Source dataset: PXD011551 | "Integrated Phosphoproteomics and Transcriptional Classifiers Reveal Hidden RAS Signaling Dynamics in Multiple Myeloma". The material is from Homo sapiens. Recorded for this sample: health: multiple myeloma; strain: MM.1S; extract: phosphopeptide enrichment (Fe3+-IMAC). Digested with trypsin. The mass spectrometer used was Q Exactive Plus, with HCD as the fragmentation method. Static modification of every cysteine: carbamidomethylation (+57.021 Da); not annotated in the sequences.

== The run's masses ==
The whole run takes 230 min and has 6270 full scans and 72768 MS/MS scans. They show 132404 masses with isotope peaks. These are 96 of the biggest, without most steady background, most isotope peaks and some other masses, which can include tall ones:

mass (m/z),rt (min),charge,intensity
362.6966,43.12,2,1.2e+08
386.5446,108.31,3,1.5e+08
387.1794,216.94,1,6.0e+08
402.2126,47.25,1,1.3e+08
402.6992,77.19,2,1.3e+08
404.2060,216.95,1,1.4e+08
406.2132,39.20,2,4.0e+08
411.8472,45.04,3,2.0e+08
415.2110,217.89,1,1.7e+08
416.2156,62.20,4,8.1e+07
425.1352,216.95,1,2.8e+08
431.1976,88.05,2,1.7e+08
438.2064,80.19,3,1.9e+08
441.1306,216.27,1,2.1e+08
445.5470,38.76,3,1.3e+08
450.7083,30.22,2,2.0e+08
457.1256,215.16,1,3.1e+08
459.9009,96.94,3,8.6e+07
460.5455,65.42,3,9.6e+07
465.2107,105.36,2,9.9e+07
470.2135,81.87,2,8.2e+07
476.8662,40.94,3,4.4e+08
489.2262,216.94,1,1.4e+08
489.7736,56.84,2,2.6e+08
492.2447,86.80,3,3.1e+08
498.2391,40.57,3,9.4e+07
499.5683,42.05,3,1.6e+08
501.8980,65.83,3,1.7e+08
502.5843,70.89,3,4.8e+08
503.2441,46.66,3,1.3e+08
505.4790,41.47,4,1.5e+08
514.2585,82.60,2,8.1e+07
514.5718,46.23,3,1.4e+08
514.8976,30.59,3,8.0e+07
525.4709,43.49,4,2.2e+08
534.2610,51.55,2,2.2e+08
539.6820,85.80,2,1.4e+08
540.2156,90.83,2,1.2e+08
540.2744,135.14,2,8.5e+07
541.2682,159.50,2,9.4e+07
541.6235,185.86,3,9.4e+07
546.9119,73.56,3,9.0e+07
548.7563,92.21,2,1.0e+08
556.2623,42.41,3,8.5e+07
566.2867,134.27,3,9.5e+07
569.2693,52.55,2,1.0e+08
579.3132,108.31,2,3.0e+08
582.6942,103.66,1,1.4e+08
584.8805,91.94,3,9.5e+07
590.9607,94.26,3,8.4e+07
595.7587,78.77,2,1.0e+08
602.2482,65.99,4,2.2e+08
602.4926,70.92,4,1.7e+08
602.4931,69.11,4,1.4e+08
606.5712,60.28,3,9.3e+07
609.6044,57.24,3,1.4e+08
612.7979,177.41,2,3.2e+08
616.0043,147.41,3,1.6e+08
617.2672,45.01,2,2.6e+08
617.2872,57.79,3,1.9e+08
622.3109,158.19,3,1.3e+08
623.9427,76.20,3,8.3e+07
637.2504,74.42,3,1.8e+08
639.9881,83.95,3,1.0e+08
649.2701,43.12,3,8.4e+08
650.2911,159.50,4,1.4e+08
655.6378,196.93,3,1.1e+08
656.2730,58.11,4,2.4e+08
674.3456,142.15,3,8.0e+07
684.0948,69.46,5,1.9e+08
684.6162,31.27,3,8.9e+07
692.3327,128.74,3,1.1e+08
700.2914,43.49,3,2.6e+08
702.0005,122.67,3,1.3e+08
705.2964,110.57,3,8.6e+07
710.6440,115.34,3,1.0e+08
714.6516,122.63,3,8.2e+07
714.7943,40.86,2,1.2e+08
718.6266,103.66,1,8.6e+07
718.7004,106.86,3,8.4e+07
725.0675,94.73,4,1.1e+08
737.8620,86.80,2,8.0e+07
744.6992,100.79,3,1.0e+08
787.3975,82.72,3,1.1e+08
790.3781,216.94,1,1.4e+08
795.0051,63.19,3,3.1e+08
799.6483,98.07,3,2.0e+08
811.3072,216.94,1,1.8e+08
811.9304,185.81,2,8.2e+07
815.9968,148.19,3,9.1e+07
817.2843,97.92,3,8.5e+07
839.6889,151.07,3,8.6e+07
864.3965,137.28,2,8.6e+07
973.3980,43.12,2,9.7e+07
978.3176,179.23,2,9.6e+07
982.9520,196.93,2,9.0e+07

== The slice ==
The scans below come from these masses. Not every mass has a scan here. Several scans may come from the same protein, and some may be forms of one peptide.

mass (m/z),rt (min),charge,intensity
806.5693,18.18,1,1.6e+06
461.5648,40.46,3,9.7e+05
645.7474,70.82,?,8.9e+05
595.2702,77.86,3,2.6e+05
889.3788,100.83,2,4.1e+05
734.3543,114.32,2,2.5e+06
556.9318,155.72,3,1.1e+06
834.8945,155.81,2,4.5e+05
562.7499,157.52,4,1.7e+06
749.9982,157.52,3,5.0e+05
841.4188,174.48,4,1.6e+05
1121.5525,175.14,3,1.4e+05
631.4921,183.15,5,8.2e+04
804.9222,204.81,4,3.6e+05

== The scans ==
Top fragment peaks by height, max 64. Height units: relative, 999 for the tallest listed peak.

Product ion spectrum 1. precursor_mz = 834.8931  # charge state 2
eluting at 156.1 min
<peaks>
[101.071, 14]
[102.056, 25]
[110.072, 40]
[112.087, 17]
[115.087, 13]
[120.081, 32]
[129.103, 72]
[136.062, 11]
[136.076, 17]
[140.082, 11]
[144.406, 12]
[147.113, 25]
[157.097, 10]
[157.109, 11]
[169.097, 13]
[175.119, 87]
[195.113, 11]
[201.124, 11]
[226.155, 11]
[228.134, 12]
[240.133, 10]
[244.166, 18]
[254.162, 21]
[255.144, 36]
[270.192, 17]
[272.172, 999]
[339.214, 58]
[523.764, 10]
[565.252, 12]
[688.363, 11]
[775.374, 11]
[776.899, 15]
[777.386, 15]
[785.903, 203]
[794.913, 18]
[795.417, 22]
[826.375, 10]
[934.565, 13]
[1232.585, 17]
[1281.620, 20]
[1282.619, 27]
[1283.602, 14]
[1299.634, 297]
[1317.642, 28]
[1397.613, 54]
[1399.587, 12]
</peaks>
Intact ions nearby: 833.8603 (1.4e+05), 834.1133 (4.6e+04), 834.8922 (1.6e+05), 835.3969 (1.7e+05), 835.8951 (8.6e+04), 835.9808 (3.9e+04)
Plausible peptides:
1) RIS[+79.9663]GASELGPFSDPR, 90%
From: a variant or close relative of Runt-related transcription factor 2 (RUNX2, Q13950)
Matched peaks:
175.119 → y1
272.172 → y2
775.374 → y7
1232.585 → y12
1399.587 → y13
270.192 → b2
565.252 → b5
1397.613 → b13
157.109 → y1-H2O
254.162 → y2-H2O
255.144 → y2-NH3
339.214 → b3-H3PO4
1299.634 → b13-H3PO4
785.903 → precursor-H3PO4++
826.375 → precursor-NH3++
102.056 → imm E
112.087 → imm R-NH3
120.081 → imm F

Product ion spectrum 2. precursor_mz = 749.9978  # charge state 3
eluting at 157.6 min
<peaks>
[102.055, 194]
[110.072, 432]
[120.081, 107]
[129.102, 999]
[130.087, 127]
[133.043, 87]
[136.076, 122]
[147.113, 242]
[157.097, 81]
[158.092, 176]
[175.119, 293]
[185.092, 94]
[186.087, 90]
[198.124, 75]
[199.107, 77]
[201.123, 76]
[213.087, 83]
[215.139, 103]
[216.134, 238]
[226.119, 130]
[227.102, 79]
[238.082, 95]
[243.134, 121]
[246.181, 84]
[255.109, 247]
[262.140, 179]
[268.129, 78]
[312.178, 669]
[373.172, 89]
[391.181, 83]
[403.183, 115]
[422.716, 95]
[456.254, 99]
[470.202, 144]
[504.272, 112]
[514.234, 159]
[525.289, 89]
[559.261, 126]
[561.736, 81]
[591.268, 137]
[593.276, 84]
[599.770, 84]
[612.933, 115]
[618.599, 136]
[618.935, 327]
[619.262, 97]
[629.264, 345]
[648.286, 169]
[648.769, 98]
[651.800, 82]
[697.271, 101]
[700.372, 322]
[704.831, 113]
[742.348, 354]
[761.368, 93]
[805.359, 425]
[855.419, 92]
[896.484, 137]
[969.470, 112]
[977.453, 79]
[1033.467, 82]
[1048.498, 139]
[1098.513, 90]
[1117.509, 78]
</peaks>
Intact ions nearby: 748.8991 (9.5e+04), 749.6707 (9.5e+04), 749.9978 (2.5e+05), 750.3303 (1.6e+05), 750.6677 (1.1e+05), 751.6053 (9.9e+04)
Plausible peptides:
1) SKS[+79.9663]LCHDEIENLLDSDHR, 85%
2) S[+79.9663]KSLCHDEIENLLDSDHR, 10%
Localization is not certain.
From: M-phase inducer phosphatase 2 (CDC25B, P30305)
Matched peaks (first sequence):
175.119 → y1
312.178 → y2
514.234 → y4
629.264 → y5
742.348 → y6
855.419 → y7
969.470 → y8
1098.513 → y9
216.134 → b2
697.271 → b11++
158.092 → y1-NH3
198.124 → b2-H2O
199.107 → b2-NH3
470.202 → b8-H3PO4++
591.268 → b10-H3PO4++
648.286 → b11-H3PO4++
704.831 → b12-H3PO4++
761.368 → b13-H3PO4++
102.055 → imm E
110.072 → imm H
133.043 → imm C(cam)

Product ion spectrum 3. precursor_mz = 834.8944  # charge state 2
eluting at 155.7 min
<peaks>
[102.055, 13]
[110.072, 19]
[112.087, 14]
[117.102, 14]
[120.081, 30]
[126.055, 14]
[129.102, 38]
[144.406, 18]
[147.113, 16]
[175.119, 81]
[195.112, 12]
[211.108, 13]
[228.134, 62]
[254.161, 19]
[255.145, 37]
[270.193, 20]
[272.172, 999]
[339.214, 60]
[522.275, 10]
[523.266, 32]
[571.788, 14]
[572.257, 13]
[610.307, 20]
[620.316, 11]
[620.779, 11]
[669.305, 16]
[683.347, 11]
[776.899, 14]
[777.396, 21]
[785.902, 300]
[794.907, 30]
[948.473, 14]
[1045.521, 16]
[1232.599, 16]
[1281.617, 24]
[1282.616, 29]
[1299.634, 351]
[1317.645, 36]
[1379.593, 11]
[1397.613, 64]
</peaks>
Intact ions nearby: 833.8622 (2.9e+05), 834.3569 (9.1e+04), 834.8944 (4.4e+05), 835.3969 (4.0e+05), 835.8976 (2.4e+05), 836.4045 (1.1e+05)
Same precursor as scan 1 and at about the same time. Recurring here: scan 1's b2, b13, y1, y2 and y12.
Plausible peptides:
1) RIS[+79.9663]GASELGPFSDPR, 85%
2) RISGAS[+79.9663]ELGPFSDPR, 5%
Localization is not certain.
From: a variant or close relative of Runt-related transcription factor 2 (RUNX2, Q13950)
Matched peaks (first sequence):
175.119 → y1
272.172 → y2
1232.599 → y12
270.193 → b2
1397.613 → b13
254.161 → y2-H2O
255.145 → y2-NH3
339.214 → b3-H3PO4
683.347 → b7-H3PO4
1299.634 → b13-H3PO4
1379.593 → b13-H2O
785.902 → precursor-H3PO4++
102.055 → imm E
112.087 → imm R-NH3
120.081 → imm F

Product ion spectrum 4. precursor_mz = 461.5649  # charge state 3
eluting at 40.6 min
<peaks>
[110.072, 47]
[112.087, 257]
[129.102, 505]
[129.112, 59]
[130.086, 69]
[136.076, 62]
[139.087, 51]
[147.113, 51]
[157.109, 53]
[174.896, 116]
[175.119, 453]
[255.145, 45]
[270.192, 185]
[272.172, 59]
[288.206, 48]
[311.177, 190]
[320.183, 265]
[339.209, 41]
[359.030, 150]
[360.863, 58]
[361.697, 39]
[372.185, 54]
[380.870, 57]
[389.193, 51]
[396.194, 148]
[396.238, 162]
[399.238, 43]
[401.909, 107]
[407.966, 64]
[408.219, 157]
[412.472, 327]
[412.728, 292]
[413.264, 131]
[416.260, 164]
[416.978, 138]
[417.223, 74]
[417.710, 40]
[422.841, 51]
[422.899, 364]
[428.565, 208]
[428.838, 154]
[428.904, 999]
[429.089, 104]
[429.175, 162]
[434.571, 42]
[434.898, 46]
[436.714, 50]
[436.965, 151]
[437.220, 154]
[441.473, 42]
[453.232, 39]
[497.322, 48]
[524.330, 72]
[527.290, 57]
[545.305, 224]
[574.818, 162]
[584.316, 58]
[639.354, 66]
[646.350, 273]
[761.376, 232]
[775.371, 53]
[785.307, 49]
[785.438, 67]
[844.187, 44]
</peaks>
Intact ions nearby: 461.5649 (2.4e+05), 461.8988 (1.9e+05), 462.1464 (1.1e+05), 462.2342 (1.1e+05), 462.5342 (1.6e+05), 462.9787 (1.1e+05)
Plausible peptides:
1) RLS[+79.9663]GKDTEQIR, 99%
From: Suppressor of fused homolog (SUFU, Q9UMX1)
Matched peaks:
175.119 → y1
288.206 → y2
416.260 → y3
545.305 → y4
646.350 → y5
761.376 → y6
270.192 → b2
157.109 → y1-H2O
399.238 → y3-NH3
527.290 → y4-H2O
372.185 → y6-H2O++
339.209 → b3-H3PO4
396.238 → b4-H3PO4
524.330 → b5-H3PO4
639.354 → b6-H3PO4
320.183 → b6-H3PO4++
129.112 → a1
428.904 → precursor-H3PO4+++
112.087 → imm R-NH3

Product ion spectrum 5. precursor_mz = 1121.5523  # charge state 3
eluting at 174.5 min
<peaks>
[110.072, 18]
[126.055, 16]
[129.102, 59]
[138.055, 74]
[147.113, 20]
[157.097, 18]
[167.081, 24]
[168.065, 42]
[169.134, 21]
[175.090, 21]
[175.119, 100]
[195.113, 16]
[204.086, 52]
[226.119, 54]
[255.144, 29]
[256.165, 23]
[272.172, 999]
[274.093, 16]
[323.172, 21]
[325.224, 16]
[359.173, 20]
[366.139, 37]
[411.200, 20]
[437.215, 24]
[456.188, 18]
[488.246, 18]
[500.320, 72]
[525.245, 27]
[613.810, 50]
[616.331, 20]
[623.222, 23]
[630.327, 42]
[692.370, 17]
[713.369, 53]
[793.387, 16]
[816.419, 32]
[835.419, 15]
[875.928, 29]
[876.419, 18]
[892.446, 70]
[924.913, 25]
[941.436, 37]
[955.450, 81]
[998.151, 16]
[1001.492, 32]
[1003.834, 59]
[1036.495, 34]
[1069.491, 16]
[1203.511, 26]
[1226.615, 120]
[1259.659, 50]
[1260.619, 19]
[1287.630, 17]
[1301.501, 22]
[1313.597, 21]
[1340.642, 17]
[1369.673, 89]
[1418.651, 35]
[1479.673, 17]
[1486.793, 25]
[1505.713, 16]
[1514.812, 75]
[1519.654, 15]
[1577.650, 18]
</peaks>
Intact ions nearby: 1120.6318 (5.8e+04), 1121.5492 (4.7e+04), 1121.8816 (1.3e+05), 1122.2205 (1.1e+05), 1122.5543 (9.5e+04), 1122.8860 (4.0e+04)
Plausible peptides:
1) VGVPPQNPRPSLNSAPS[+79.9663]PFNPQGQSQITDPR, 90%
From: Runt-related transcription factor 2 (RUNX2, Q13950)
Matched peaks:
175.119 → y1
272.172 → y2
488.246 → y4
816.419 → y7
1001.492 → y9
1226.615 → y11
613.810 → y11++
1340.642 → y12
924.913 → y16++
1505.713 → y27++
1036.495 → y28+++
157.097 → b2
256.165 → b3
692.370 → b7
1514.812 → b15
255.144 → y2-NH3
875.928 → y16-H3PO4++
129.102 → a2
195.113 → internal-PP
226.119 → internal-PQ
323.172 → internal-PPQ
359.173 → internal-PFN
411.200 → internal-PQGQ
437.215 → internal-PPQN
623.222 → internal-PS[+79.9663]PFN

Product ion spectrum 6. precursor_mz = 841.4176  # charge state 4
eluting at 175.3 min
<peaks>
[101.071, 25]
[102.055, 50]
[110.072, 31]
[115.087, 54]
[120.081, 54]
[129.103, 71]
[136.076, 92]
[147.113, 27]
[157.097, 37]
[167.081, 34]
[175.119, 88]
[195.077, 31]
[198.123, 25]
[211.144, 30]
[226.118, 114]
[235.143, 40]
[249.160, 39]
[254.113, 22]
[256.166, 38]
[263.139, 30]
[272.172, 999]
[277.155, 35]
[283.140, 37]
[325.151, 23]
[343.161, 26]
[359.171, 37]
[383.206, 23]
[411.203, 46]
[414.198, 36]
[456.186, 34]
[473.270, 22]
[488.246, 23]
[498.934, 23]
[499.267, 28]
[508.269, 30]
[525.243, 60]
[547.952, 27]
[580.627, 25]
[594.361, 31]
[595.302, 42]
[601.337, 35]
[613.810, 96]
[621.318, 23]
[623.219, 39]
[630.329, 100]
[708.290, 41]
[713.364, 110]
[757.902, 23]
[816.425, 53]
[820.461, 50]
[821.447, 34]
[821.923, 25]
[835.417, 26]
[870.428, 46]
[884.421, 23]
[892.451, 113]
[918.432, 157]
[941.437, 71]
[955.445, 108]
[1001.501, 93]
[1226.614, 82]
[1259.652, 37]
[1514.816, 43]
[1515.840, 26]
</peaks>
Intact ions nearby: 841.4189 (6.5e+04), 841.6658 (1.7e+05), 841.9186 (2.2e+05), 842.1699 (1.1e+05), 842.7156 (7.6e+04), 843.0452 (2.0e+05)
The same neutral mass as scan 5, at another charge. Shared peaks include scan 5's b15, y1, y2, y4, y7, y9, y11 and y11++.
Plausible peptides:
1) VGVPPQNPRPSLNSAPS[+79.9663]PFNPQGQSQITDPR, 85%
From: Runt-related transcription factor 2 (RUNX2, Q13950)
Matched peaks:
175.119 → y1
272.172 → y2
488.246 → y4
601.337 → y5
816.425 → y7
1001.501 → y9
1226.614 → y11
613.810 → y11++
157.097 → b2
256.166 → b3
473.270 → b9++
1514.816 → b15
757.902 → b15++
129.103 → a2
198.123 → internal-PQ-CO
226.118 → internal-PQ
283.140 → internal-PQG
359.171 → internal-PFN
623.219 → internal-PS[+79.9663]PFN
101.071 → imm Q
120.081 → imm F

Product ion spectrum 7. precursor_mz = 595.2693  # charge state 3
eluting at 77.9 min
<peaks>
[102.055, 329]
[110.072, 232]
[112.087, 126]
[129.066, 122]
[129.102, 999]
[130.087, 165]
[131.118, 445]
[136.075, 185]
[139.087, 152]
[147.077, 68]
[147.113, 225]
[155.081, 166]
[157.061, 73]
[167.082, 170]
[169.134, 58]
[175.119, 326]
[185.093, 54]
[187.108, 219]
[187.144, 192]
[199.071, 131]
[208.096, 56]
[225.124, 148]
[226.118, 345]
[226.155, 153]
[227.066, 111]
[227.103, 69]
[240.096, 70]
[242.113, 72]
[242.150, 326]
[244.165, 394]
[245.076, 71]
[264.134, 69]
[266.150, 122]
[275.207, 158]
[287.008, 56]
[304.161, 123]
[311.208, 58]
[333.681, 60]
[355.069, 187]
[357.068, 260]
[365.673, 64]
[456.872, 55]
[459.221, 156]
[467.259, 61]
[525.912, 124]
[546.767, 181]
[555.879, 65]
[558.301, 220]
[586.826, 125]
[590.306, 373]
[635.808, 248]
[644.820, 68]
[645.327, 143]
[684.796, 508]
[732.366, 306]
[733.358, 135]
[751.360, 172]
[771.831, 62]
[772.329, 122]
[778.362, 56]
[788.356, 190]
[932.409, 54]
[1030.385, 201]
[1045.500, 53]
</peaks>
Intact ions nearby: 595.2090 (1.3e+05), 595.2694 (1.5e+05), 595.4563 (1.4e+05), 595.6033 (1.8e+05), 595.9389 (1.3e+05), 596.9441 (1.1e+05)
Plausible peptides:
1) IQSSPGALSEDKCS[+79.9663]PK, 75%
2) IQSSPGALS[+79.9663]EDKCSPK, 10%
Localization is not certain.
From: Kinesin-like protein KIF24 (KIF24, Q5T7B8)
Matched peaks (first sequence):
147.113 → y1
244.165 → y2
1030.385 → y8
684.796 → y12++
771.831 → y14++
242.150 → b2
129.102 → y1-H2O
130.087 → y1-NH3
226.155 → y2-H2O
932.409 → y8-H3PO4
1045.500 → y9-H3PO4
635.808 → y12-H3PO4++
225.124 → b2-NH3
226.118 → internal-PGA
242.113 → internal-SPG
102.055 → imm E

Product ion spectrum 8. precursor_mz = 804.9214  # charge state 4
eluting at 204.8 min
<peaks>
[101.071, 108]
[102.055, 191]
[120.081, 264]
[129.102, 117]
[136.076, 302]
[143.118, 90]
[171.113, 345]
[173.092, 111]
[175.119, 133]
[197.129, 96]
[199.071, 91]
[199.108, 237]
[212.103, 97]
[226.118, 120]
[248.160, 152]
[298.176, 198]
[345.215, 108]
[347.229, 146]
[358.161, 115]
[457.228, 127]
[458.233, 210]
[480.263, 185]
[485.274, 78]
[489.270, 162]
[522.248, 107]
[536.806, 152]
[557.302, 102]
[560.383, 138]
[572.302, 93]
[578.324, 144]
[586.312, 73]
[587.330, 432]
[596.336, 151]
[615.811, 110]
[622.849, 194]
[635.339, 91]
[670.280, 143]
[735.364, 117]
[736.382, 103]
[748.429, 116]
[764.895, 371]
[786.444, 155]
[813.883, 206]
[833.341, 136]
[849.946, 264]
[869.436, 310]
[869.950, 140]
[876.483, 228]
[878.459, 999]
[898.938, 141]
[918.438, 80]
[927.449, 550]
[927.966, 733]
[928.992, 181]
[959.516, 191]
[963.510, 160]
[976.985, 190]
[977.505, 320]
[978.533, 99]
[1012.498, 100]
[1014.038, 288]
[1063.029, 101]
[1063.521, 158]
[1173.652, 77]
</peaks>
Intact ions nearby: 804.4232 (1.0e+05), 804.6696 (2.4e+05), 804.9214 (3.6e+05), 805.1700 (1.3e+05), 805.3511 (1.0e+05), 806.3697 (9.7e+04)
Plausible peptides:
1) TPPPELLQTLTAVGGIGQLT[+79.9663]AAKEESGGRSR selected as M+2, 30%
2) TPPPELLQTLTAVGGIGQLTAAKEESGGRS[+79.9663]R selected as M+2, 30%
3) TPPPELLQTLTAVGGIGQLTAAKEES[+79.9663]GGRSR selected as M+2, 30%
Localization is not certain.
From: Huntingtin (HTT, P42858)
Matched peaks (first sequence):
175.119 → y1
813.883 → y15++
898.938 → y17++
927.449 → y18++
976.985 → y19++
1012.498 → y20++
1063.029 → y21++
199.108 → b2
635.339 → b6
748.429 → b7
876.483 → b8
615.811 → y12-H3PO4++
736.382 → y14-H3PO4++
764.895 → y15-H3PO4++
849.946 → y17-H3PO4++
878.459 → y18-H3PO4++
918.438 → y18-H2O++
963.510 → y20-H3PO4++
1014.038 → y21-H3PO4++
959.516 → b9-H2O
1173.652 → b11-H2O
171.113 → a2
173.092 → internal-TA
101.071 → imm Q
102.055 → imm E

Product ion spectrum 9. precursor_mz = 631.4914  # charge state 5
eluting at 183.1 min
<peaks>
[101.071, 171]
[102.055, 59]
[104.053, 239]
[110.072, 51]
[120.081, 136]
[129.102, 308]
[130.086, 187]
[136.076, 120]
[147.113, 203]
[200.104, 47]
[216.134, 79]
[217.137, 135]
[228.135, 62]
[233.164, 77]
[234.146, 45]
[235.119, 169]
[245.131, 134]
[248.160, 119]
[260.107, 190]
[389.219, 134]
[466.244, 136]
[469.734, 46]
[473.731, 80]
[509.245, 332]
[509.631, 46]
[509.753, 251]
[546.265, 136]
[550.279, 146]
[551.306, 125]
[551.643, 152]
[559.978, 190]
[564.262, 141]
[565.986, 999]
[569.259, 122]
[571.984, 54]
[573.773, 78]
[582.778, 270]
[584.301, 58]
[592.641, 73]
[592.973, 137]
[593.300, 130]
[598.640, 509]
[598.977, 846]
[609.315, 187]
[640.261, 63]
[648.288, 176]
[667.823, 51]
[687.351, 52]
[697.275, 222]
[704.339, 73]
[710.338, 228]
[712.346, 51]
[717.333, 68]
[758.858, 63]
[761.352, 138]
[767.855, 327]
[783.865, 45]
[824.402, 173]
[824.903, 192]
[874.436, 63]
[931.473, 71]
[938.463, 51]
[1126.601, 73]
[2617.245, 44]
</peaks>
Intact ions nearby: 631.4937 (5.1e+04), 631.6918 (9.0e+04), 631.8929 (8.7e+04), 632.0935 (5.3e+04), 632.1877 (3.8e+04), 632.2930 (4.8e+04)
Plausible peptides:
1) SKS[+79.9663]LCHDEIENLLDSDHRELIGDYSK, 55%
2) S[+79.9663]KSLCHDEIENLLDSDHRELIGDYSK, 30%
Localization is not certain.
From: M-phase inducer phosphatase 2 (CDC25B, P30305)
Matched peaks (first sequence):
147.113 → y1
234.146 → y2
569.259 → y5
609.315 → y10++
710.338 → y12++
767.855 → y13++
824.402 → y14++
216.134 → b2
640.261 → b10++
697.275 → b11++
129.102 → y1-H2O
130.086 → y1-NH3
758.858 → y13-H2O++
648.288 → b11-H3PO4++
102.055 → imm E
110.072 → imm H
136.076 → imm Y
824.903 → y14++ 13C

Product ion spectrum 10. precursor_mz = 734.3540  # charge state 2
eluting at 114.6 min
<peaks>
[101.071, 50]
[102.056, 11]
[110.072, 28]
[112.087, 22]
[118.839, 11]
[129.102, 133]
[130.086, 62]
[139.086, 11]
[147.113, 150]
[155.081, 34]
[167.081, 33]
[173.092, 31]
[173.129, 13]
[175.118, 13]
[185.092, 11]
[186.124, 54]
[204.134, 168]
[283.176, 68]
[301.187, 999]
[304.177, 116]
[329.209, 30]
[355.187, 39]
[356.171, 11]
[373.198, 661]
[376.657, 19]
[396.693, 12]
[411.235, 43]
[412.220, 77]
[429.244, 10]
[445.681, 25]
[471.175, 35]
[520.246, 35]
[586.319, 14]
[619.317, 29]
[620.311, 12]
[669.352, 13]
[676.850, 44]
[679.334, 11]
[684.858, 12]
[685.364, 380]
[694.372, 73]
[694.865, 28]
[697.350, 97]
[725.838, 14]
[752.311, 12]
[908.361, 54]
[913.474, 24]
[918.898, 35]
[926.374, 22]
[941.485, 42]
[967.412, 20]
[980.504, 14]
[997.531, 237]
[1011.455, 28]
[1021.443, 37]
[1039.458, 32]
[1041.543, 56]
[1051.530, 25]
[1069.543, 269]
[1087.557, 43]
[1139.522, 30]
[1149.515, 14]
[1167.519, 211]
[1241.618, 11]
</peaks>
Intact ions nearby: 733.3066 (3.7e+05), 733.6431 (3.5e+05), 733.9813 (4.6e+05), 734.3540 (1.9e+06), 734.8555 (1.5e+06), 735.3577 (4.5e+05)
Plausible peptides:
1) RFS[+79.9663]PPSSSLQPGK, 99%
From: Runt-related transcription factor 2 (RUNX2, Q13950)
Matched peaks:
147.113 → y1
204.134 → y2
301.187 → y3
429.244 → y4
997.531 → y10
304.177 → b2
471.175 → b3
752.311 → b6
376.657 → b6++
926.374 → b8
1039.458 → b9
1167.519 → b10
129.102 → y1-H2O
130.086 → y1-NH3
186.124 → y2-H2O
283.176 → y3-H2O
411.235 → y4-H2O
412.220 → y4-NH3
980.504 → y10-NH3
373.198 → b3-H3PO4
908.361 → b8-H2O
941.485 → b9-H3PO4
1021.443 → b9-H2O
1069.543 → b10-H3PO4
1149.515 → b10-H2O
1139.522 → a10
685.364 → precursor-H3PO4++
725.838 → precursor-NH3++
155.081 → internal-PG
167.081 → internal-PS-H2O
185.092 → internal-PS
101.071 → imm Q
112.087 → imm R-NH3

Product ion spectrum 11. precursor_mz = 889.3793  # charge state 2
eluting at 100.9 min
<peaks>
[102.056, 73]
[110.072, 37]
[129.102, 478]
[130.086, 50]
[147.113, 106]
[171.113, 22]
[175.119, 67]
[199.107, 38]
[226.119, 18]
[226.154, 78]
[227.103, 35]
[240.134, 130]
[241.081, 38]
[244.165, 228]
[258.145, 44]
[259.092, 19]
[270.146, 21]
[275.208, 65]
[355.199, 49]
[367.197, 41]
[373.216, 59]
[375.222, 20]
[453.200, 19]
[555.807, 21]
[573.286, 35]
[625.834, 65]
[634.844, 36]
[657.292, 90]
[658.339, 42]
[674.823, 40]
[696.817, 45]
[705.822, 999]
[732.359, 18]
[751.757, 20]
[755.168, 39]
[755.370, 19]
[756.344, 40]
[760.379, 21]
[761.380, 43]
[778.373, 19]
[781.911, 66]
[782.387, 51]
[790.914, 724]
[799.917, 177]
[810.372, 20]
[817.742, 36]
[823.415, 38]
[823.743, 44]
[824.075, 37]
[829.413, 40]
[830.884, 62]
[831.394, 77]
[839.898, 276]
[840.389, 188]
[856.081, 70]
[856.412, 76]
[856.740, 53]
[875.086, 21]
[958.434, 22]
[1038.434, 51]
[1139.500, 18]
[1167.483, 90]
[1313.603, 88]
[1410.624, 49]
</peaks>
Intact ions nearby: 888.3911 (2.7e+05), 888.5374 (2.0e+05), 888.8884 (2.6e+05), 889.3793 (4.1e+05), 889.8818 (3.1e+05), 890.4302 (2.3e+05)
Plausible peptides:
1) S[+79.9663]VTPPEEQQEAEEPK, 95%
From: M-phase inducer phosphatase 2 (CDC25B, P30305)
Matched peaks:
147.113 → y1
244.165 → y2
573.286 → y5
958.434 → y8
1313.603 → y11
657.292 → y11++
1410.624 → y12
705.822 → y12++
756.344 → y13++
129.102 → y1-H2O
130.086 → y1-NH3
226.154 → y2-H2O
355.199 → y3-H2O
696.817 → y12-H2O++
270.146 → b3-H3PO4
367.197 → b4-H3PO4
840.389 → precursor-H3PO4++
453.200 → internal-PPEE
102.056 → imm E

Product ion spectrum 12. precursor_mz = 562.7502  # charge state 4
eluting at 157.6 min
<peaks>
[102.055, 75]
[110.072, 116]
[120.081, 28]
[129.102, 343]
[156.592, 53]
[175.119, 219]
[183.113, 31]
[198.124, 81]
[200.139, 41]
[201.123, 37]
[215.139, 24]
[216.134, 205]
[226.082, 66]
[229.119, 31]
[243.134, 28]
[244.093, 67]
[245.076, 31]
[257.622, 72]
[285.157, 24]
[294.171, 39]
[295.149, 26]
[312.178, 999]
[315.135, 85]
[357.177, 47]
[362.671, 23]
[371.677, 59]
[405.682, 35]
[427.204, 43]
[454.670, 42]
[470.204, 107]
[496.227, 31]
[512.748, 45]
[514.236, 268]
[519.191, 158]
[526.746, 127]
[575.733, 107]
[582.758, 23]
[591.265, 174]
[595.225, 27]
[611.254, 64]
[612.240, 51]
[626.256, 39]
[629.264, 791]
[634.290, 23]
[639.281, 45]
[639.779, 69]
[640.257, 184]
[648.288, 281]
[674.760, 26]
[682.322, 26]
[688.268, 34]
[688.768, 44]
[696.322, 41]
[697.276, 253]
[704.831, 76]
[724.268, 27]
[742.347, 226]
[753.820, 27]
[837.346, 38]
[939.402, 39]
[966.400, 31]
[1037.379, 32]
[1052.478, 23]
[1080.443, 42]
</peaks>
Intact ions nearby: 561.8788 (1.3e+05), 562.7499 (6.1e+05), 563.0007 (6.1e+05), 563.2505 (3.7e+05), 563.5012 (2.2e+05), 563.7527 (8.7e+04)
The same neutral mass as scan 2, at another charge and at about the same time. Shared peaks include scan 2's b2, b11++, y1, y2, y4, y5 and y6.
Plausible peptides:
1) SKS[+79.9663]LCHDEIENLLDSDHR, 65%
2) S[+79.9663]KSLCHDEIENLLDSDHR, 30%
Localization is not certain.
From: M-phase inducer phosphatase 2 (CDC25B, P30305)
Matched peaks (first sequence):
175.119 → y1
312.178 → y2
156.592 → y2++
427.204 → y3
514.236 → y4
257.622 → y4++
629.264 → y5
315.135 → y5++
742.347 → y6
371.677 → y6++
216.134 → b2
454.670 → b7++
1037.379 → b8
519.191 → b8++
575.733 → b9++
640.257 → b10++
697.276 → b11++
753.820 → b12++
295.149 → y2-NH3
496.227 → y4-H2O
611.254 → y5-H2O
612.240 → y5-NH3
362.671 → y6-H2O++
198.124 → b2-H2O
285.157 → b3-H3PO4
405.682 → b7-H3PO4++
939.402 → b8-H3PO4
470.204 → b8-H3PO4++
1052.478 → b9-H3PO4
526.746 → b9-H3PO4++
591.265 → b10-H3PO4++
648.288 → b11-H3PO4++
688.268 → b11-H2O++
688.768 → b11-NH3++
704.831 → b12-H3PO4++
201.123 → internal-LD-CO
215.139 → internal-EI-CO
226.082 → internal-EN-H2O
229.119 → internal-LD
243.134 → internal-EI
244.093 → internal-EN
245.076 → internal-DE
357.177 → internal-IEN
102.055 → imm E
110.072 → imm H

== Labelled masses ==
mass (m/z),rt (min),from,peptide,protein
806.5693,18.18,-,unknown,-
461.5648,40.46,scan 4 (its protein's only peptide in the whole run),RLS[+79.9663]GKDTEQIR,SUFU (rests on one peptide)
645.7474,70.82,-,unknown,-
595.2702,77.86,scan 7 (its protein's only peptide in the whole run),IQSSPGALSEDKCS[+79.9663]PK (site uncertain),KIF24 (rests on one peptide)
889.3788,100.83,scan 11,S[+79.9663]VTPPEEQQEAEEPK,CDC25B
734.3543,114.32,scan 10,RFS[+79.9663]PPSSSLQPGK,RUNX2
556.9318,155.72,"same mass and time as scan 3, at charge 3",RIS[+79.9663]GASELGPFSDPR (site uncertain),a variant or close relative of RUNX2
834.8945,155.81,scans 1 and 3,RIS[+79.9663]GASELGPFSDPR,a variant or close relative of RUNX2
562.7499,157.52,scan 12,SKS[+79.9663]LCHDEIENLLDSDHR (site uncertain),CDC25B
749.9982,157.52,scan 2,SKS[+79.9663]LCHDEIENLLDSDHR (site uncertain),CDC25B
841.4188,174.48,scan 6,VGVPPQNPRPSLNSAPS[+79.9663]PFNPQGQSQITDPR,RUNX2
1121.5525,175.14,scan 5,VGVPPQNPRPSLNSAPS[+79.9663]PFNPQGQSQITDPR,RUNX2
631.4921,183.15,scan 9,SKS[+79.9663]LCHDEIENLLDSDHRELIGDYSK (site uncertain),CDC25B
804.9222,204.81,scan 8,TPPPELLQTLTAVGGIGQLT[+79.9663]AAKEESGGRSR selected as M+2 (site uncertain),HTT

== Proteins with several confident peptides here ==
- Scans 1, 3, 5, 6 and 10: 3 peptides of Runt-related transcription factor 2 (RUNX2, Q13950) or of its close relatives.
- Scans 2, 9, 11 and 12: 3 peptides of M-phase inducer phosphatase 2 (CDC25B, P30305). These scans cover residues 353-367 and 373-398 of its 580 residues.